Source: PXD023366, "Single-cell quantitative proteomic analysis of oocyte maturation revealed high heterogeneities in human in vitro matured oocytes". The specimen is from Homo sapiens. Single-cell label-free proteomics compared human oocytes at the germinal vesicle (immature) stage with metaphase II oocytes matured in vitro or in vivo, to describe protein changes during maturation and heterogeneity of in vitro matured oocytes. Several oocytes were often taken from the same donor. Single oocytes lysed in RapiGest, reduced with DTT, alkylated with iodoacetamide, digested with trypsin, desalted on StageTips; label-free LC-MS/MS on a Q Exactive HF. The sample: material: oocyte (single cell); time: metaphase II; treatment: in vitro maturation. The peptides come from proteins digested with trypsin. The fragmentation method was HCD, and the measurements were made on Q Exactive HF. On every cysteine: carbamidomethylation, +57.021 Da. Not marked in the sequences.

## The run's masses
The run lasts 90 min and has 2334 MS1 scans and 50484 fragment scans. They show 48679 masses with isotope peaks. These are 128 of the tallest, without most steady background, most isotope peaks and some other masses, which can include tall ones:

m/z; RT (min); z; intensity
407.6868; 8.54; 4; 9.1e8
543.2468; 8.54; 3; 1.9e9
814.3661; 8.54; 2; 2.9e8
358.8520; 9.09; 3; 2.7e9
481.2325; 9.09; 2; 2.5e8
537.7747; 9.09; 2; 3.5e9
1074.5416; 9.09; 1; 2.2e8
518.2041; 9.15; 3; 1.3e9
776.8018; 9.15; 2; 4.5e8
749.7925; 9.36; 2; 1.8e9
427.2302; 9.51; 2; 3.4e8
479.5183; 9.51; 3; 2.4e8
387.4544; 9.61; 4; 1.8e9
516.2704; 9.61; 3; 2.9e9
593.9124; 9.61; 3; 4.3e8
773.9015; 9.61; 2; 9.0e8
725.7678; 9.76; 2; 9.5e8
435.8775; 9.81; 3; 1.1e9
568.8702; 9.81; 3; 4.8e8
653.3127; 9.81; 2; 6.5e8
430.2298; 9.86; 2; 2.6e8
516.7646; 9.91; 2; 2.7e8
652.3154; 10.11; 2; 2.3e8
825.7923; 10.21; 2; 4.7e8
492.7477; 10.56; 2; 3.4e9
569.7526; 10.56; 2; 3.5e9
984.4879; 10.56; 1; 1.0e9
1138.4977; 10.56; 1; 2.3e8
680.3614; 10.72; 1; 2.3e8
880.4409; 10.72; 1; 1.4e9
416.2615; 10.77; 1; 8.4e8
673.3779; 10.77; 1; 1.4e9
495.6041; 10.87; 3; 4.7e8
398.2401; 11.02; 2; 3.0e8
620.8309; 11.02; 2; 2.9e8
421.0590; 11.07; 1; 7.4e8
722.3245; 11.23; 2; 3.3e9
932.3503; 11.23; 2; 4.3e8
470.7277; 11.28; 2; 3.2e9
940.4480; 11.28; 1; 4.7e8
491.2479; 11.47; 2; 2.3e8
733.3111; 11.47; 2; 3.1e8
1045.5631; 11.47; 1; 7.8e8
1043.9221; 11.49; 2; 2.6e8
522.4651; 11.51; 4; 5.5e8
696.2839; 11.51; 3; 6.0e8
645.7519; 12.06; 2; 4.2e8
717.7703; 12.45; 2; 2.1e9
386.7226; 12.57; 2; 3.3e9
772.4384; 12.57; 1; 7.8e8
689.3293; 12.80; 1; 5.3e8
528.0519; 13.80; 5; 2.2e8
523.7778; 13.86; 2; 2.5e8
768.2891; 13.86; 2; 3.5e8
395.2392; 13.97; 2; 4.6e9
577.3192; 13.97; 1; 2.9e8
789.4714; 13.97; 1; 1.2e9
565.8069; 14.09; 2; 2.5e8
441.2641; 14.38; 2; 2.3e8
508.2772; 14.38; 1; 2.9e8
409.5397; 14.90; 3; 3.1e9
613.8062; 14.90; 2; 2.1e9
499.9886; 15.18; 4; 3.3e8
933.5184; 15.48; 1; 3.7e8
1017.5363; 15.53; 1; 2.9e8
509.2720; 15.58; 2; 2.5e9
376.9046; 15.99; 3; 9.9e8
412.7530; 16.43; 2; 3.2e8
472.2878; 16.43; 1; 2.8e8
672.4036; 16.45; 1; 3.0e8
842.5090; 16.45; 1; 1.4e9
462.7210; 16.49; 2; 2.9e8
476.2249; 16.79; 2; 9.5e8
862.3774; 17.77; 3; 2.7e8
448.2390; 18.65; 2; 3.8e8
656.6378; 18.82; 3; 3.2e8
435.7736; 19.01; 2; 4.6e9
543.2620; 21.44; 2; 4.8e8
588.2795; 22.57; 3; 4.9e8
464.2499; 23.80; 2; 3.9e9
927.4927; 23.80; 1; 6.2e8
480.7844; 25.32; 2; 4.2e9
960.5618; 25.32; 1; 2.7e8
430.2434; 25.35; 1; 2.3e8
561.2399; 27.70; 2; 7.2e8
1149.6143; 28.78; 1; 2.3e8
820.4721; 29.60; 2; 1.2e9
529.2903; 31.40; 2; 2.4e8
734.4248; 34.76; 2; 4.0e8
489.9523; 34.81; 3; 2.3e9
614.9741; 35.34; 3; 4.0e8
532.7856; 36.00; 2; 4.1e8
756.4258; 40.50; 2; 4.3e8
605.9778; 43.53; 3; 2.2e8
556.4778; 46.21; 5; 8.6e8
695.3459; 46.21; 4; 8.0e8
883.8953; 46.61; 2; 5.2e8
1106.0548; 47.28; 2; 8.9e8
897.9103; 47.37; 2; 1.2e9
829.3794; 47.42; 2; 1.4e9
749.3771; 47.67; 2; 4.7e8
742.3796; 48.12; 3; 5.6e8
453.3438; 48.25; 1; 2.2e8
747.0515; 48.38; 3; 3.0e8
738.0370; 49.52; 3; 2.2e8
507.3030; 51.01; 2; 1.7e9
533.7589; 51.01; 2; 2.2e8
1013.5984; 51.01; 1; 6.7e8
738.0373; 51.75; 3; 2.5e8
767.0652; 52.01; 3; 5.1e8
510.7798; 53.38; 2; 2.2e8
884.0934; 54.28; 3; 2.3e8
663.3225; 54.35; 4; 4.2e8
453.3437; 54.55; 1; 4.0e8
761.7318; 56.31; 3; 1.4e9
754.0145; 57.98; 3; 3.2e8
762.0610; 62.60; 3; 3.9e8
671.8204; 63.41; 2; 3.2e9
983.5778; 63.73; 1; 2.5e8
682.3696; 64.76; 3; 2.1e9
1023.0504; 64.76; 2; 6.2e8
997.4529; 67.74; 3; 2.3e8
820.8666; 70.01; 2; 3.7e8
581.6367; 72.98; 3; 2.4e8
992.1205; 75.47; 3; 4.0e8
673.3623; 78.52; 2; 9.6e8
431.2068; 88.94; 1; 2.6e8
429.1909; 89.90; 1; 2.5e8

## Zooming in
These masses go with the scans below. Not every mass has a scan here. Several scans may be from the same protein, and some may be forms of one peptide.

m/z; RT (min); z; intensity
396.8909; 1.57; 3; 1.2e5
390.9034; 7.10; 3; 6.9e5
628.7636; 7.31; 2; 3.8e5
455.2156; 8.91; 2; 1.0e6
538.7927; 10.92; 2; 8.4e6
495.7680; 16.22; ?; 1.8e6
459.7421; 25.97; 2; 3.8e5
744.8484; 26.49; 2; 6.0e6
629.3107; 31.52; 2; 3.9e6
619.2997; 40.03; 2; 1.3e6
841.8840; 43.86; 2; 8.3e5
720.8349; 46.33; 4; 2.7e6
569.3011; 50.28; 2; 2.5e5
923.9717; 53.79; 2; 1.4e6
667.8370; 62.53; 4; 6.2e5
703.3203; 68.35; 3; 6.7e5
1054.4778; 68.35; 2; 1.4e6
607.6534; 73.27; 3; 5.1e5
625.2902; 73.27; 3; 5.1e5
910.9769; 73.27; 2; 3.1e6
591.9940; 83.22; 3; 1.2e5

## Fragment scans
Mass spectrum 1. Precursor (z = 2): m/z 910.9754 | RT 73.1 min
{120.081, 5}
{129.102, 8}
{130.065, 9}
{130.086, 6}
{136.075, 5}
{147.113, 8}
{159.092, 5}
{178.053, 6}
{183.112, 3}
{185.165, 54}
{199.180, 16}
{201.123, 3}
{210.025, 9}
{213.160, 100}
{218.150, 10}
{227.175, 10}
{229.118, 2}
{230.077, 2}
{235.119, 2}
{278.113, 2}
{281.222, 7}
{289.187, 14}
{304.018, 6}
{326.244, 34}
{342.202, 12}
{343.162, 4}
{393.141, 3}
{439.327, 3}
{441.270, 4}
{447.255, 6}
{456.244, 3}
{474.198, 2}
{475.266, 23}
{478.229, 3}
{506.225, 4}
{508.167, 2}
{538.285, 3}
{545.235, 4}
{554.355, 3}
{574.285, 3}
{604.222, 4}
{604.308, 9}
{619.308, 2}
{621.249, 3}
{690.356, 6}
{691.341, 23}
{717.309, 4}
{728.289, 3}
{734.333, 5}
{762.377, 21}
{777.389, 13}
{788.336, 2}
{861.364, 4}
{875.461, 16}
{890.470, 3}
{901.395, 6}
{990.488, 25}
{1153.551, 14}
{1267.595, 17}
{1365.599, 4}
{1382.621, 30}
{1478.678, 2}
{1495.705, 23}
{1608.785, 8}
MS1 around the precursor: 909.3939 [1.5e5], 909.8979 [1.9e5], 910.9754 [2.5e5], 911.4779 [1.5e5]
Candidate: LVILDNYDLASEWAAK (prob. 99%)
Source protein: Glucosamine-6-phosphate deaminase 2 (GNPDA2, Q8TDQ7)
Peaks accounted for:
147.113	y1
218.150	y2
289.187	y3
475.266	y4
604.308	y5
691.341	y6
762.377	y7
875.461	y8
990.488	y9
1153.551	y10
1267.595	y11
1382.621	y12
1495.705	y13
1608.785	y14
213.160	b2
326.244	b3
439.327	b4
554.355	b5
129.102	y1-H2O
130.086	y1-NH3
201.123	y2-NH3
1365.599	y12-NH3
1478.678	y13-NH3
185.165	a2
199.180	int. IL-CO
227.175	int. IL
229.118	int. LD
230.077	int. DN
278.113	int. NY
342.202	int. ILD
343.162	int. LDN
393.141	int. DNY
441.270	int. VILD
456.244	int. ILDN
474.198	int. ASEW
506.225	int. LDNY
508.167	int. DNYD
136.075	imm. Y
159.092	imm. W

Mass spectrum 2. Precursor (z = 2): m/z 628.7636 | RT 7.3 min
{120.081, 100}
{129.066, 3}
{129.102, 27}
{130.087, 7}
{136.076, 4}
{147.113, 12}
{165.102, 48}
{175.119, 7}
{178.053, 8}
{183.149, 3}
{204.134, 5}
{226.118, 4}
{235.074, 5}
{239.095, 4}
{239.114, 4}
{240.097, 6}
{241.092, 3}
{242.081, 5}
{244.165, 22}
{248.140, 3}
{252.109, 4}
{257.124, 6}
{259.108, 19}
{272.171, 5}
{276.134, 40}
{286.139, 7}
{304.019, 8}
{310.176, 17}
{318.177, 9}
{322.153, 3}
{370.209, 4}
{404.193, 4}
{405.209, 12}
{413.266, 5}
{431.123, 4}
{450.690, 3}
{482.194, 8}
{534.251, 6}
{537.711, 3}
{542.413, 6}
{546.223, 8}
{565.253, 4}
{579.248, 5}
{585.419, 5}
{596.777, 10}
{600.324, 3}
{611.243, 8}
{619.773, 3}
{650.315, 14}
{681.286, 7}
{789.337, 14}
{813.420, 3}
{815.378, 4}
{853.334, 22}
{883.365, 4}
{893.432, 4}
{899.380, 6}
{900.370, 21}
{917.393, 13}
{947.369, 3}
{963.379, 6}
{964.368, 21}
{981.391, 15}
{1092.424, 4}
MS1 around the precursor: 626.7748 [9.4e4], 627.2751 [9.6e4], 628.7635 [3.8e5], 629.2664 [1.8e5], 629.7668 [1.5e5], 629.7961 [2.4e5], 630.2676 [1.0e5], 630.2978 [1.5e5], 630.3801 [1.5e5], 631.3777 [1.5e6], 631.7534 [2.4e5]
Candidate: FQQGDM[Oxidation]ESNGK (prob. 99%)
Source protein: Glucose-6-phosphate isomerase (GPI, P06744)
Peaks accounted for:
147.113	y1
204.134	y2
318.177	y3
405.209	y4
534.251	y5
681.286	y6
853.334	y8
981.391	y9
276.134	b2
404.193	b3
129.102	y1-H2O
130.087	y1-NH3
789.337	y8-CH4SO
917.393	y9-CH4SO
963.379	y9-H2O
964.368	y9-NH3
482.194	y9-H2O++
546.223	y10-H2O++
259.108	b2-NH3
248.140	a2
257.124	int. QQ
120.081	imm. F

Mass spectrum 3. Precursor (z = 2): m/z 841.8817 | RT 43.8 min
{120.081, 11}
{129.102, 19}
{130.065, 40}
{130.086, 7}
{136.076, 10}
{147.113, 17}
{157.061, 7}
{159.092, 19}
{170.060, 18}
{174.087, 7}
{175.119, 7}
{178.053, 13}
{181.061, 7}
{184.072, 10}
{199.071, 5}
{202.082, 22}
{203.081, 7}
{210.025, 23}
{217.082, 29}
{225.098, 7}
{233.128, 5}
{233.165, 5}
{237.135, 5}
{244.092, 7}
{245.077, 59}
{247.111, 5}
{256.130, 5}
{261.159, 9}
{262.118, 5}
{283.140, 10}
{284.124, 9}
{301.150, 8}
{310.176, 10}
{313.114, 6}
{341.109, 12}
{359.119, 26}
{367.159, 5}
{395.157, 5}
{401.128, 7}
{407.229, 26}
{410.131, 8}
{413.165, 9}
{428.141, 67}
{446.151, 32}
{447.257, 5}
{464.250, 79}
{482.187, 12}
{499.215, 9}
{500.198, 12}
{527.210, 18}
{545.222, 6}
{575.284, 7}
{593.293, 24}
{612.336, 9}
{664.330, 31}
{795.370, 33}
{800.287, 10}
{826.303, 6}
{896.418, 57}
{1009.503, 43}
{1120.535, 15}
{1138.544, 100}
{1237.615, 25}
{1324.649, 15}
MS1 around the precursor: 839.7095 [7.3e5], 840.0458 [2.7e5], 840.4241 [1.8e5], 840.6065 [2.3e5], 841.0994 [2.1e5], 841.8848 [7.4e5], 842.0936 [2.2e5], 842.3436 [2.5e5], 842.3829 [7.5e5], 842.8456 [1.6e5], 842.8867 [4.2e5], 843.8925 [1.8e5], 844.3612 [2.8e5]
Candidate: DENSVELTMAEGPYK (prob. 99%)
Source protein: Neutral alpha-glucosidase AB (GANAB, Q14697)
Peaks accounted for:
147.113	y1
310.176	y2
407.229	y3
464.250	y4
593.293	y5
664.330	y6
795.370	y7
896.418	y8
1009.503	y9
1138.544	y10
1237.615	y11
1324.649	y12
245.077	b2
359.119	b3
446.151	b4
545.222	b5
129.102	y1-H2O
130.086	y1-NH3
575.284	y5-H2O
1120.535	y10-H2O
341.109	b3-H2O
428.141	b4-H2O
527.210	b5-H2O
217.082	a2
174.087	int. NS-CO
184.072	int. NS-H2O
202.082	int. NS
244.092	int. EN
283.140	int. NSV-H2O
284.124	int. EGP
301.150	int. NSV
136.076	imm. Y

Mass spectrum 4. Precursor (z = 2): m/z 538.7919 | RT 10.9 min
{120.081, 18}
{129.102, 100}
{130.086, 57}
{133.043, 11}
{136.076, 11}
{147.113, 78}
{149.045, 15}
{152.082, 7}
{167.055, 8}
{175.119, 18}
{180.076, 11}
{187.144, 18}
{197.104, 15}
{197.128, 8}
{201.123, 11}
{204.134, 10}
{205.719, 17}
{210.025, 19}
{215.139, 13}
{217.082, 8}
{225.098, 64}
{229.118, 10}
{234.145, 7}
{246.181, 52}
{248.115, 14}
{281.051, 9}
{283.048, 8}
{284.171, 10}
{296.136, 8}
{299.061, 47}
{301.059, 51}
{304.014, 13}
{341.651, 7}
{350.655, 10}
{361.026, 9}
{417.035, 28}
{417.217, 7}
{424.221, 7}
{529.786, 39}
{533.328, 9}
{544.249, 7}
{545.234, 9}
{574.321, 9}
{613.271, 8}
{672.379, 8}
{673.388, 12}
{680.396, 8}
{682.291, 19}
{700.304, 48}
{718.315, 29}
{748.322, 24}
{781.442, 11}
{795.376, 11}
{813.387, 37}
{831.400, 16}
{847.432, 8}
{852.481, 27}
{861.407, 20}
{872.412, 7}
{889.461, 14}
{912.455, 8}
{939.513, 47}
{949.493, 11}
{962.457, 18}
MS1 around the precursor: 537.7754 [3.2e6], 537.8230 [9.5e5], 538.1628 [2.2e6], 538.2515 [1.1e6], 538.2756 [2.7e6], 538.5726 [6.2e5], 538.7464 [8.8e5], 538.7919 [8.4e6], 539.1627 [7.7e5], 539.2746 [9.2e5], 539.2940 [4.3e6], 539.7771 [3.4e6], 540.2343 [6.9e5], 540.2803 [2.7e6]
Candidate: HSATFSSIVK (prob. 99%)
Source protein: Microtubule-associated protein 1S (MAP1S, Q66K74)
Peaks accounted for:
147.113	y1
246.181	y2
533.328	y5
680.396	y6
781.442	y7
852.481	y8
939.513	y9
225.098	b2
296.136	b3
544.249	b5
718.315	b7
831.400	b8
129.102	y1-H2O
130.086	y1-NH3
613.271	b6-H2O
700.304	b7-H2O
350.655	b7-H2O++
813.387	b8-H2O
912.455	b9-H2O
197.104	a2
529.786	precursor-H2O++
201.123	int. SI
120.081	imm. F

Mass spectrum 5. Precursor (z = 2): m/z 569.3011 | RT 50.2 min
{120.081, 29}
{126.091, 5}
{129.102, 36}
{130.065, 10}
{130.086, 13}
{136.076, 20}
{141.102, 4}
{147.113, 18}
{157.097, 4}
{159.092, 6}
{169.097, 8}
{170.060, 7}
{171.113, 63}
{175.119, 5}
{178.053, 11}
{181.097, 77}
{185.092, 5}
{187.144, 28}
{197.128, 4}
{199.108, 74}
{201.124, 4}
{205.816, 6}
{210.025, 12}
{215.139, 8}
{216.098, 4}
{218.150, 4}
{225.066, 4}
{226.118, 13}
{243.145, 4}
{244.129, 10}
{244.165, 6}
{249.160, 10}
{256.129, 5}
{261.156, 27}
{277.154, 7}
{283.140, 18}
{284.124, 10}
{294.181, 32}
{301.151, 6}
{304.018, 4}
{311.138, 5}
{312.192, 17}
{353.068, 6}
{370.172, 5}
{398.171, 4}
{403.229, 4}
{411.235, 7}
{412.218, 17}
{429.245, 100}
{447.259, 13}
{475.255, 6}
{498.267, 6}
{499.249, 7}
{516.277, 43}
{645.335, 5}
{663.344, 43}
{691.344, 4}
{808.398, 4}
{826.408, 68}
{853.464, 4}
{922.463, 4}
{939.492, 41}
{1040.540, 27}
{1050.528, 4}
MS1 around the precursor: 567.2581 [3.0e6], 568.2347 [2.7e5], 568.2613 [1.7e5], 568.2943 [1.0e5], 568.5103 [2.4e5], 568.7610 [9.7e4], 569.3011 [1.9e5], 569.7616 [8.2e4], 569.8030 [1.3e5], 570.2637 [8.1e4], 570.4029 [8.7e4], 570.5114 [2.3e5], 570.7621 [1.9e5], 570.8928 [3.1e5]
Candidate: PTIYFSPANK (prob. 99%)
Source protein: Protein disulfide-isomerase A3 (PDIA3, P30101)
Peaks accounted for:
147.113	y1
261.156	y2
429.245	y4
516.277	y5
663.344	y6
826.408	y7
939.492	y8
1040.540	y9
199.108	b2
312.192	b3
475.255	b4
129.102	y1-H2O
130.086	y1-NH3
243.145	y2-H2O
244.129	y2-NH3
411.235	y4-H2O
412.218	y4-NH3
498.267	y5-H2O
499.249	y5-NH3
645.335	y6-H2O
808.398	y7-H2O
922.463	y8-NH3
181.097	b2-H2O
294.181	b3-H2O
691.344	b6-H2O
171.113	a2
447.259	a4
141.102	int. PA-CO
157.097	int. SP-CO
169.097	int. PA
185.092	int. SP
187.144	int. TI-CO
197.128	int. TI-H2O
215.139	int. TI
249.160	int. IY-CO
256.129	int. SPA
277.154	int. IY
283.140	int. PAN
311.138	int. YF
370.172	int. SPAN
398.171	int. YFS
120.081	imm. F
136.076	imm. Y

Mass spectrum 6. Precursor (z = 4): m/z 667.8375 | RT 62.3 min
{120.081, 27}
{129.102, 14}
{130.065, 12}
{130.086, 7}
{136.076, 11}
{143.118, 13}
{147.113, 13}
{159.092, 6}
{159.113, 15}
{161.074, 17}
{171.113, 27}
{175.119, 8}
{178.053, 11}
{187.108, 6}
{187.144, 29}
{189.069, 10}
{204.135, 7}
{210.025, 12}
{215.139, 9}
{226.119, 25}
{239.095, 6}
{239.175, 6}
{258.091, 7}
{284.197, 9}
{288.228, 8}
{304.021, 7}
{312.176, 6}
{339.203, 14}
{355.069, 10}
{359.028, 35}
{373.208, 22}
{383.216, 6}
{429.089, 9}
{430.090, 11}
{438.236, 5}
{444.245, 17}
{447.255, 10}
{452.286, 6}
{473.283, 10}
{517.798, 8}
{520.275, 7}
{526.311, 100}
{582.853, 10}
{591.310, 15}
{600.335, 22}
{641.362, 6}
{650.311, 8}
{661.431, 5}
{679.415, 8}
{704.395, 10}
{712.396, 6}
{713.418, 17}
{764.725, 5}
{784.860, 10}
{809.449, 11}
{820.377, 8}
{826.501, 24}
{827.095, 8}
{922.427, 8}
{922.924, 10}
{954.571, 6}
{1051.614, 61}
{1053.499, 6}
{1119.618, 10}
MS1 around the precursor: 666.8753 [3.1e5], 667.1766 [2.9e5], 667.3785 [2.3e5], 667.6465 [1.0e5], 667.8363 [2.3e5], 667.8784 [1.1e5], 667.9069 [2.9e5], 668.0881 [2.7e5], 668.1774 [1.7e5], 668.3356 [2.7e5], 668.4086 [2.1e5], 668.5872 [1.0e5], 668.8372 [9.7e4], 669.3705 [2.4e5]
Candidate: LGALSGAAALGFASYGAHGAQFPDAYGK (prob. 90%)
Source protein: Transmembrane protein 256 (TMEM256, Q8N2U0)
Peaks accounted for:
147.113	y1
204.135	y2
438.236	y4
650.311	y6
1053.499	y10
784.860	y15++
820.377	y16++
922.427	y18++
171.113	b2
641.362	b8
712.396	b9
129.102	y1-H2O
130.086	y1-NH3
187.108	y2-NH3
143.118	a2
120.081	imm. F
136.076	imm. Y
922.924	y18++ isotope
Probably co-isolated: GMSVSDLADKLSTDDLNSLIAHAHR/4 at m/z 667.34, with y1 175.119, b2 189.069, y2 312.176, y3 383.216, y4 520.275, y5 591.310, y6 704.395

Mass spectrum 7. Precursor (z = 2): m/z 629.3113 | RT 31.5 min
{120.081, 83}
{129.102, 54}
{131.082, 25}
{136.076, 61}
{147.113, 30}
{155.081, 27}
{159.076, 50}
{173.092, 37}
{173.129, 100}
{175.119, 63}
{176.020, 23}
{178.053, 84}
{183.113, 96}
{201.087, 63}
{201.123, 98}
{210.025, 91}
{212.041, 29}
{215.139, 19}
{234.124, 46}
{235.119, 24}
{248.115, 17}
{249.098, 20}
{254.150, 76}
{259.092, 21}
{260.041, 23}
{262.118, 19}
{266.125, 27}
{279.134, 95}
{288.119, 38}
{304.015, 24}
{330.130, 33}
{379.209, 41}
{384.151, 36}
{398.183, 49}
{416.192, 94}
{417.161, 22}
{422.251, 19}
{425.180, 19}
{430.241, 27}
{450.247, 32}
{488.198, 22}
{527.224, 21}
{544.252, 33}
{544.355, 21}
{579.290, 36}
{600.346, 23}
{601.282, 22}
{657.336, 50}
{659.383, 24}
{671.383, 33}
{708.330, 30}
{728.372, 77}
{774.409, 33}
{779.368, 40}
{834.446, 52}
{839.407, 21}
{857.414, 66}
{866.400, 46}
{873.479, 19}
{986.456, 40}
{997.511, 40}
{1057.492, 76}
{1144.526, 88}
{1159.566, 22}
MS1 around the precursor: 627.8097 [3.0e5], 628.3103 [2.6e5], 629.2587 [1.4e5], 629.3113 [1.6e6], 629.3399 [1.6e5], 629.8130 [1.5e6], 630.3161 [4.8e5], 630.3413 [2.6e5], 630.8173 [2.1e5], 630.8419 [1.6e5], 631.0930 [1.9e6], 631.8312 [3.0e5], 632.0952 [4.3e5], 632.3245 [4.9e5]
Candidate: ISAEEALQHPY (prob. 99%)
Source protein: Cyclin-dependent kinase 5 (CDK5, Q00535)
Peaks accounted for:
279.134	y2
416.192	y3
544.252	y4
657.336	y5
728.372	y6
857.414	y7
986.456	y8
1057.492	y9
1144.526	y10
201.123	b2
601.282	b6
398.183	y3-H2O
527.224	y4-NH3
839.407	y7-H2O
183.113	b2-H2O
254.150	b3-H2O
173.129	a2
131.082	int. SA-CO
159.076	int. SA
173.092	int. AE-CO
201.087	int. AE
235.119	int. HP
259.092	int. EE
266.125	int. QH
288.119	int. SAE
330.130	int. AEE
379.209	int. LQH
417.161	int. SAEE
450.247	int. ALQH
136.076	imm. Y

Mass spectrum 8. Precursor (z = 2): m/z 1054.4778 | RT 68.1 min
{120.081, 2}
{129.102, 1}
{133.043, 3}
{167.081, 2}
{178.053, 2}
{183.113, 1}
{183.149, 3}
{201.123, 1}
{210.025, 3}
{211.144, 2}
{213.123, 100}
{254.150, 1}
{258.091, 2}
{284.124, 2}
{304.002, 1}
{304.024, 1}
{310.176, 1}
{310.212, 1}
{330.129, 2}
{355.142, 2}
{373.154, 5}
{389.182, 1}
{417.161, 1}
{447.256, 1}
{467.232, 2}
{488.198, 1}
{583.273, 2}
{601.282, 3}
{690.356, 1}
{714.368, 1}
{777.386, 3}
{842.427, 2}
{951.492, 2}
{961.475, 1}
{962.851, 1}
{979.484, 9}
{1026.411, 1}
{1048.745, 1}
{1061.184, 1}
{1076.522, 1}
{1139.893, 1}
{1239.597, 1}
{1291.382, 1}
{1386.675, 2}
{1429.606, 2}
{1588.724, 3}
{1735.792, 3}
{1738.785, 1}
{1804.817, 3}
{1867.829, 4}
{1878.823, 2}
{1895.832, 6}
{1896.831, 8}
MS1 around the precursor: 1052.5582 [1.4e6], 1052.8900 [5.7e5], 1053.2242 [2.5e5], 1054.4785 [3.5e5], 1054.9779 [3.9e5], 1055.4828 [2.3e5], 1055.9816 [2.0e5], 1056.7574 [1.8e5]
Candidate: ISAEEALQHPYFSDFCPP (prob. 99%)
Source protein: Cyclin-dependent kinase 5 (CDK5, Q00535)
Peaks accounted for:
213.123	y2
373.154	y3
201.123	b2
601.282	b6
714.368	b7
842.427	b8
979.484	b9
1239.597	b11
1386.675	b12
1588.724	b14
1735.792	b15
1895.832	b16
355.142	y3-H2O
183.113	b2-H2O
254.150	b3-H2O
583.273	b6-H2O
961.475	b9-H2O
951.492	a9
1867.829	a16
258.091	int. CP
330.129	int. AEE
417.161	int. SAEE
120.081	imm. F
133.043	imm. C(cam)
1896.831	b16 isotope

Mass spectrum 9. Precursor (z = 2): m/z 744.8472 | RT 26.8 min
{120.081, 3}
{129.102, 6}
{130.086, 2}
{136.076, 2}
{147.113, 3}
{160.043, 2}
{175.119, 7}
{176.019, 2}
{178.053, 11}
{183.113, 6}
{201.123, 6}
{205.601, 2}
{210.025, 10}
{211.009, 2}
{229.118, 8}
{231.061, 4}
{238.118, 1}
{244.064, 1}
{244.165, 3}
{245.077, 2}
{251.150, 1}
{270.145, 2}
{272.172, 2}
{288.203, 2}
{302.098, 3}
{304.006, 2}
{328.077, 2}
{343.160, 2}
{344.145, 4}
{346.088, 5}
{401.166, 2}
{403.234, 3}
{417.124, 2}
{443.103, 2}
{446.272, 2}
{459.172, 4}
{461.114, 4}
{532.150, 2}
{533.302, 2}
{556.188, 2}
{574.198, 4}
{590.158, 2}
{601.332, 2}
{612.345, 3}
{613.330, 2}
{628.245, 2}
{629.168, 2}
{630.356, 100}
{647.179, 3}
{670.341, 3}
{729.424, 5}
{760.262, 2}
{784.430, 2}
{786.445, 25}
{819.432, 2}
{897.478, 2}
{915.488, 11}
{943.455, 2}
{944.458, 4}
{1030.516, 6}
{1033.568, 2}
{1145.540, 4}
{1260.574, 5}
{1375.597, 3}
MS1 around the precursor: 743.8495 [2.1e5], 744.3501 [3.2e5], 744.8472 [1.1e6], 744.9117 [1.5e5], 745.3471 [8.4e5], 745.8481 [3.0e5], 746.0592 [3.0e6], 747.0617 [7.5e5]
Candidate: LDDDDEGVPSSALR (prob. 99%)
Source protein: Cyclin-dependent kinase 5 (CDK5, Q00535)
Peaks accounted for:
175.119	y1
288.203	y2
446.272	y4
533.302	y5
630.356	y6
729.424	y7
786.445	y8
915.488	y9
1030.516	y10
1145.540	y11
1260.574	y12
1375.597	y13
229.118	b2
344.145	b3
459.172	b4
574.198	b5
760.262	b7
612.345	y6-H2O
613.330	y6-NH3
897.478	y9-H2O
556.188	b5-H2O
201.123	a2
231.061	int. DD
245.077	int. DE
302.098	int. DEG
343.160	int. PSSA
346.088	int. DDD
401.166	int. DEGV
417.124	int. DDEG
461.114	int. DDDD

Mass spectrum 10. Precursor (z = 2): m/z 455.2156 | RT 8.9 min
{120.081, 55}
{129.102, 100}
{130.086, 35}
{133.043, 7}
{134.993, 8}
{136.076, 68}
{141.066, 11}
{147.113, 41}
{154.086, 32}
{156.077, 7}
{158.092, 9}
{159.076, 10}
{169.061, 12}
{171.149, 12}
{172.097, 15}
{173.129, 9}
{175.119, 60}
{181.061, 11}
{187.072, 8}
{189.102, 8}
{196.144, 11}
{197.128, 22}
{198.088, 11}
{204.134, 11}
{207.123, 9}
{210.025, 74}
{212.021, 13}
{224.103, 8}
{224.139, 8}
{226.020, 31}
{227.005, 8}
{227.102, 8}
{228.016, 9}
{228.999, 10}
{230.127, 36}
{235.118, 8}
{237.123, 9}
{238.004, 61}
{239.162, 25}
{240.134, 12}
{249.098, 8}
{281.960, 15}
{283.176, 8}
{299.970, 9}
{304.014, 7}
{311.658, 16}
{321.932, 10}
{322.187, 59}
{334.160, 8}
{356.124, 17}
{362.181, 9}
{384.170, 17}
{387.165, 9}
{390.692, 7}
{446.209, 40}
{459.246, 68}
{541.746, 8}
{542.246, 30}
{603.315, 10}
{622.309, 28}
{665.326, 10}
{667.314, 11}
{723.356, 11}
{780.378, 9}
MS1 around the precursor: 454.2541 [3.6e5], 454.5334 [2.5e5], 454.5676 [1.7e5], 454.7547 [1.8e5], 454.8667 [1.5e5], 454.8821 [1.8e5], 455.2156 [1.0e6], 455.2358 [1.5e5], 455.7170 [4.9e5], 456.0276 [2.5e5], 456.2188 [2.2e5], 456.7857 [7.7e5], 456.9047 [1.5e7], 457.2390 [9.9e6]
Candidate: EGTYHFR (prob. 99%)
Source protein: Alanine aminotransferase 2 (GPT2, Q8TD30) (or a close relative)
Peaks accounted for:
175.119	y1
322.187	y2
459.246	y3
622.309	y4
311.658	y4++
723.356	y5
362.181	y5++
780.378	y6
390.692	y6++
187.072	b2
158.092	y1-NH3
169.061	b2-H2O
159.076	a2
446.209	precursor-H2O++
120.081	imm. F
136.076	imm. Y

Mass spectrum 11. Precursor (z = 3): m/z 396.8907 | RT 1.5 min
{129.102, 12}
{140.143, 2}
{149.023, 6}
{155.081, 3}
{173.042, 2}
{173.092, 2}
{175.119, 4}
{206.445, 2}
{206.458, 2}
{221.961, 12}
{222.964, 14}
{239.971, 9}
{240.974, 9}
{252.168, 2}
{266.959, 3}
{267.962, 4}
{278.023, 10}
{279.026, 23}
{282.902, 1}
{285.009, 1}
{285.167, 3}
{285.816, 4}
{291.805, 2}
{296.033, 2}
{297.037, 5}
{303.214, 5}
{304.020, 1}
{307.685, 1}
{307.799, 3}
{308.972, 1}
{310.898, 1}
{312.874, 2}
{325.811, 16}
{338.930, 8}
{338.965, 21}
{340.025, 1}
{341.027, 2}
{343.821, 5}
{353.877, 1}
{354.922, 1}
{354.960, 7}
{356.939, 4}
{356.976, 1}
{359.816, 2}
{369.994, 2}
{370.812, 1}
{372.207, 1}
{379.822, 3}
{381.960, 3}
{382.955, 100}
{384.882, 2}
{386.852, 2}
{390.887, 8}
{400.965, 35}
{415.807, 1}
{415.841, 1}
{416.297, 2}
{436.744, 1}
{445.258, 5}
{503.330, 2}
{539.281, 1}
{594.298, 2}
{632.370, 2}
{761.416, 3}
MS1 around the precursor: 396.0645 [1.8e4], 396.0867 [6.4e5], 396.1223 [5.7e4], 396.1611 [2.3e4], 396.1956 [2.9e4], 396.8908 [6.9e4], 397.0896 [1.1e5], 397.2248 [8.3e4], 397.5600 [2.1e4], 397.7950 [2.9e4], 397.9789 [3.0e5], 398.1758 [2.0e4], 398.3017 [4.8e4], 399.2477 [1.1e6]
Candidate: EAVKEESIKR (prob. 90%)
Source protein: Dynamin-like GTPase OPA1, mitochondrial (OPA1, O60313)
Peaks accounted for:
175.119	y1
303.214	y2
416.297	y3
503.330	y4
252.168	y4++
632.370	y5
761.416	y6
445.258	y7++
353.877	y9+++
307.685	y5-H2O++
372.207	y6-H2O++
436.744	y7-NH3++
539.281	b5-H2O
173.092	a2
390.887	precursor-H2O+++

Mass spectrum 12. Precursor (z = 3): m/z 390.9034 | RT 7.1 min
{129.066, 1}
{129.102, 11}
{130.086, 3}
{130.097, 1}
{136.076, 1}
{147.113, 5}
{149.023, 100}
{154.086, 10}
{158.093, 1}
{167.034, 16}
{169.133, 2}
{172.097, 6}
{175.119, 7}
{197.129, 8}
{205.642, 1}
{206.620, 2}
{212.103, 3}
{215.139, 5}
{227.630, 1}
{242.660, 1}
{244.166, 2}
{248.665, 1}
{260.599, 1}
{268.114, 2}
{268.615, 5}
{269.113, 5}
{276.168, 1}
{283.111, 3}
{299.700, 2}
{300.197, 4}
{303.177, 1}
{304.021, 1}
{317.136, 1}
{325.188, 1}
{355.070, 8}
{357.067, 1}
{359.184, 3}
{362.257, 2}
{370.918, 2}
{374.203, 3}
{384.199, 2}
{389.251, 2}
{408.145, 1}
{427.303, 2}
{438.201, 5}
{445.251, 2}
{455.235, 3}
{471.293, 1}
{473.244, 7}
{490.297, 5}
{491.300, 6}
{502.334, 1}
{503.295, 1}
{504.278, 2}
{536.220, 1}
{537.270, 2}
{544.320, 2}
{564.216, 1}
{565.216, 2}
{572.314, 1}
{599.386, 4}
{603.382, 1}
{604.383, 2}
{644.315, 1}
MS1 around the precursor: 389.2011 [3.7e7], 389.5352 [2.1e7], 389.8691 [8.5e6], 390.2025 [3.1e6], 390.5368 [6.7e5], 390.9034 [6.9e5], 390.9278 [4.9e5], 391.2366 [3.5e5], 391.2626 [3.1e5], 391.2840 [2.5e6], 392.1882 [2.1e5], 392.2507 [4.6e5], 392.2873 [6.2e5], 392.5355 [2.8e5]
Candidate: RAASSVPNLKK (prob. 90%)
Source protein: Microtubule-associated protein 1S (MAP1S, Q66K74)
Peaks accounted for:
147.113	y1
502.334	y4
599.386	y5
300.197	y5++
473.244	b5
572.314	b6
129.102	y1-H2O
130.086	y1-NH3
455.235	b5-H2O
445.251	a5
544.320	a6

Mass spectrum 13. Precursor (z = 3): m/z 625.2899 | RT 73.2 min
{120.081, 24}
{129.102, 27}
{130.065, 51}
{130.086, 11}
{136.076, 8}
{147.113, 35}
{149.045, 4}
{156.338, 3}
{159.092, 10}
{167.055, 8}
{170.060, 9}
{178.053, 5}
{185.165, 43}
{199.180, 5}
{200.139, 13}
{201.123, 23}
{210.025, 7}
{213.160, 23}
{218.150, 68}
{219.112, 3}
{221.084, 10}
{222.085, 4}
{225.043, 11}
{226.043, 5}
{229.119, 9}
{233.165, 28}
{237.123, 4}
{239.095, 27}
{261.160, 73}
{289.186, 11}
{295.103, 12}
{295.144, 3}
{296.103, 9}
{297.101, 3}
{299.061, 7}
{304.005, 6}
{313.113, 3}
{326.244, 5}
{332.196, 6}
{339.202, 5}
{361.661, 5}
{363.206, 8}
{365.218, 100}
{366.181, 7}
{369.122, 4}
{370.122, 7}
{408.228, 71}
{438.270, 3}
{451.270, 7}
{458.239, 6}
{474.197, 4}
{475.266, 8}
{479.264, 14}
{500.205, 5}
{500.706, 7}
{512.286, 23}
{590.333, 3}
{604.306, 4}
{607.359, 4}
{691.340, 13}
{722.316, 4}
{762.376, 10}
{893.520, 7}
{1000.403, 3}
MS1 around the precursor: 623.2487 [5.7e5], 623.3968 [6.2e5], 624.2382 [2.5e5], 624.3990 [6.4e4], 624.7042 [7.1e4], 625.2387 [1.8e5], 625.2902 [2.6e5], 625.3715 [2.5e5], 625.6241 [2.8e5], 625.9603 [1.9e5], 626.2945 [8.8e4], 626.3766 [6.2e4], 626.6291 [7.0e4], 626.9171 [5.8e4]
Relative to scan 1, this peptide measures about 52.91 Da heavier. The peaks in common include that scan's b3, y1, y2, y3, y4, y5, y6 and y7.
Candidate: LVILDNYDLASEWAAK plus an iron(III) ion in place of three protons (+52.911 Da), site not determined (prob. 90%)
Source protein: Glucosamine-6-phosphate deaminase 2 (GNPDA2, Q8TDQ7)
Peaks accounted for:
147.113	y1
218.150	y2
289.186	y3
475.266	y4
604.306	y5
691.340	y6
762.376	y7
213.160	b2
326.244	b3
129.102	y1-H2O
130.086	y1-NH3
200.139	y2-H2O
201.123	y2-NH3
458.239	y4-NH3
185.165	a2
474.197	int. ASEW
136.076	imm. Y
159.092	imm. W

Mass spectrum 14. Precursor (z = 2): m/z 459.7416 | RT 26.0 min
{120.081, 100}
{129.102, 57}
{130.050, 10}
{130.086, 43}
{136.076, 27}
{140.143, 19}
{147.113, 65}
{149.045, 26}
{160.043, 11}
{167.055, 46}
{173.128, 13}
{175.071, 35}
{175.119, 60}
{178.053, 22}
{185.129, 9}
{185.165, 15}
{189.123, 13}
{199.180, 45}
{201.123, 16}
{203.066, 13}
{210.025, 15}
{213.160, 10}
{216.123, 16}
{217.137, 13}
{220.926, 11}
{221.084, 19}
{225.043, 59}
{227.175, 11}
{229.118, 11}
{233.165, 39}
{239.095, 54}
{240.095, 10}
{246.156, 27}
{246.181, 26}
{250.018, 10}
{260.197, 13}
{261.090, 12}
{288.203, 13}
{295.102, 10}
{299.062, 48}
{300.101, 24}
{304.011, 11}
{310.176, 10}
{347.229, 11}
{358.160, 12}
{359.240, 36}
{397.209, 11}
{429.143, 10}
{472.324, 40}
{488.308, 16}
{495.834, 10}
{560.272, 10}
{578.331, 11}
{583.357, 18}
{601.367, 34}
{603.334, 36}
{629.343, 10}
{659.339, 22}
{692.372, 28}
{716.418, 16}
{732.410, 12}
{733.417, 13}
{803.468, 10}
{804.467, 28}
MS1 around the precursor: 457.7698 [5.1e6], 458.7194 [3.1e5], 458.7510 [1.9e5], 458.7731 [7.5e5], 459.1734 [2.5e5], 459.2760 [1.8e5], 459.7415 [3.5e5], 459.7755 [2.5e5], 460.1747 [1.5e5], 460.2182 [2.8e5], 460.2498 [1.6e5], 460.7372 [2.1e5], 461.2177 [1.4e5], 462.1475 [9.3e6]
Candidate: EGMELLAR (prob. 99%)
Source protein: Rab3 GTPase-activating protein non-catalytic subunit (RAB3GAP2, Q9H2M9)
Peaks accounted for:
175.119	y1
246.156	y2
359.240	y3
472.324	y4
601.367	y5
732.410	y6
583.357	y5-H2O
300.101	b3-H2O
429.143	b4-H2O

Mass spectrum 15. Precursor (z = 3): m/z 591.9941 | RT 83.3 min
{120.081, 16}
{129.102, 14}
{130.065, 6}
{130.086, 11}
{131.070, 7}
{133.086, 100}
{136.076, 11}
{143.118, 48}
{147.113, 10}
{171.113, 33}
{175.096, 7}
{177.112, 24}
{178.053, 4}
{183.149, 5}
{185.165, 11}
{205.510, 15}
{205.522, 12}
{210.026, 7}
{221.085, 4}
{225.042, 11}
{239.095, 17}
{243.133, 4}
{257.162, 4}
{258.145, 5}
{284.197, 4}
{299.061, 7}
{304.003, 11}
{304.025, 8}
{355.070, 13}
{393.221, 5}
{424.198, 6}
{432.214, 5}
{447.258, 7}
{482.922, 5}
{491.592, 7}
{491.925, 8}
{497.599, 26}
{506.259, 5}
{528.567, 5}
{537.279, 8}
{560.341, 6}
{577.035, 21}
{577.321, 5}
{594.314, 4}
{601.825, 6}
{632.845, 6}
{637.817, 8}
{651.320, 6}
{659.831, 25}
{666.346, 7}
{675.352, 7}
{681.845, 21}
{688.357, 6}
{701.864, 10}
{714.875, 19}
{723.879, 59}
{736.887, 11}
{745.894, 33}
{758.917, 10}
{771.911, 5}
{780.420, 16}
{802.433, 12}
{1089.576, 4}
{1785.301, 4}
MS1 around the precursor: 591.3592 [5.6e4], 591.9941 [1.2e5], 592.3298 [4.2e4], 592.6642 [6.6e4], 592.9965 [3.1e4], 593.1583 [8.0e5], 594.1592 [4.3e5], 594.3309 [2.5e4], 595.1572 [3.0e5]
Candidate: GLLPEELTPLILATQK, carrying a calcium ion in place of two protons (+37.947 Da) at an undetermined site (prob. 40%)
Source protein: Electron transfer flavoprotein subunit alpha, mitochondrial (ETFA, P13804), if the peptide is right
Peaks accounted for:
147.113	y1
447.258	y4
560.341	y5
632.845	y11++
745.894	y13++
497.599	y13+++
802.433	y14++
171.113	b2
284.197	b3
129.102	y1-H2O
130.086	y1-NH3
257.162	y2-H2O
258.145	y2-NH3
688.357	y12-H2O++
736.887	y13-H2O++
143.118	a2

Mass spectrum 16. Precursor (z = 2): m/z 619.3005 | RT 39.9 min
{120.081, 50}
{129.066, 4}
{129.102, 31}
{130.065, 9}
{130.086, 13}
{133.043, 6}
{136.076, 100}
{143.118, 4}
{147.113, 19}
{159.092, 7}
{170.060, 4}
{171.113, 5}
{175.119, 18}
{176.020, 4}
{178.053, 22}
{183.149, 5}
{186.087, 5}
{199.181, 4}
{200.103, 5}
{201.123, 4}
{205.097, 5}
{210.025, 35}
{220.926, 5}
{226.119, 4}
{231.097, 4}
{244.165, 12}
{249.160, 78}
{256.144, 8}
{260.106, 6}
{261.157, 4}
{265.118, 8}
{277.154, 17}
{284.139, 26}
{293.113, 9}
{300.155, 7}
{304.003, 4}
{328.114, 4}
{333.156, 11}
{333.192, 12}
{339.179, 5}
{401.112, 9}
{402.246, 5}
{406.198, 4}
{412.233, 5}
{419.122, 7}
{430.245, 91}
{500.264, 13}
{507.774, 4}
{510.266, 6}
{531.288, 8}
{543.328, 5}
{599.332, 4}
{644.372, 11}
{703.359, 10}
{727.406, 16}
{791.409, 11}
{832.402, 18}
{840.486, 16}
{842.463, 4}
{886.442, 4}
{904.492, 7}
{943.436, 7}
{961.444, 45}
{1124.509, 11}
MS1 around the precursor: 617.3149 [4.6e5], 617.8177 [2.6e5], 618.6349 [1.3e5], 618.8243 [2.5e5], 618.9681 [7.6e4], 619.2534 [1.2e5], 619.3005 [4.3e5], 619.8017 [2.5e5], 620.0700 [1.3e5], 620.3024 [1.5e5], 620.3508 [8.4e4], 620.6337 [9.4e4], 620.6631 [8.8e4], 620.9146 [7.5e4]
Candidate: LYEECIPWK (prob. 99%)
Source protein: Sperm-egg fusion protein Juno (IZUMO1R, A6ND01)
Peaks accounted for:
147.113	y1
333.192	y2
430.245	y3
543.328	y4
703.359	y5
832.402	y6
961.444	y7
1124.509	y8
277.154	b2
406.198	b3
129.102	y1-H2O
130.086	y1-NH3
412.233	y3-H2O
943.436	y7-H2O
249.160	a2
256.144	int. PW-CO
265.118	int. YE-CO
284.139	int. PW
293.113	int. YE
401.112	int. EEC-H2O
419.122	int. EEC
133.043	imm. C(cam)
136.076	imm. Y
159.092	imm. W

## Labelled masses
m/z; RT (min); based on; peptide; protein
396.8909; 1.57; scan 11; EAVKEESIKR; OPA1
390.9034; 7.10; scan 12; RAASSVPNLKK; MAP1S
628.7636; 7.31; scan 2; FQQGDM[Oxidation]ESNGK; GPI
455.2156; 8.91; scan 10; EGTYHFR; GPT2 (or a close relative)
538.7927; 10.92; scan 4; HSATFSSIVK; MAP1S
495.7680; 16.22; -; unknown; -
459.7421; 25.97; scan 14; EGMELLAR; RAB3GAP2
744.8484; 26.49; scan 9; LDDDDEGVPSSALR; CDK5
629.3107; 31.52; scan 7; ISAEEALQHPY; CDK5
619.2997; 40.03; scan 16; LYEECIPWK; IZUMO1R
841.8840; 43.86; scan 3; DENSVELTMAEGPYK; GANAB
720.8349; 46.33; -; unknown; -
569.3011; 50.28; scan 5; PTIYFSPANK; PDIA3
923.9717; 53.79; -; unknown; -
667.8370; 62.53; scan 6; LGALSGAAALGFASYGAHGAQFPDAYGK; TMEM256
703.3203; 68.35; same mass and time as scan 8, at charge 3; ISAEEALQHPYFSDFCPP; CDK5
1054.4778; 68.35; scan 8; ISAEEALQHPYFSDFCPP; CDK5
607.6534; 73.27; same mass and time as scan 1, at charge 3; LVILDNYDLASEWAAK; GNPDA2
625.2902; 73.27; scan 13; LVILDNYDLASEWAAK with an iron(III) ion in place of three protons (+52.911 Da); the site is not settled; GNPDA2
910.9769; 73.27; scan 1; LVILDNYDLASEWAAK; GNPDA2
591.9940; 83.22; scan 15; GLLPEELTPLILATQK + a calcium ion in place of two protons (+37.947 Da) (site open) (only a guess); ETFA, if the peptide is right

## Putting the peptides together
- Scans 4 and 12: 2 peptides of Microtubule-associated protein 1S (MAP1S, Q66K74). These scans cover residues 64-73 and 543-553 of its 1059 residues.
- Scans 7, 8 and 9: 3 peptides of Cyclin-dependent kinase 5 (CDK5, Q00535). These scans cover residues 37-50 and 275-292 of its 292 residues.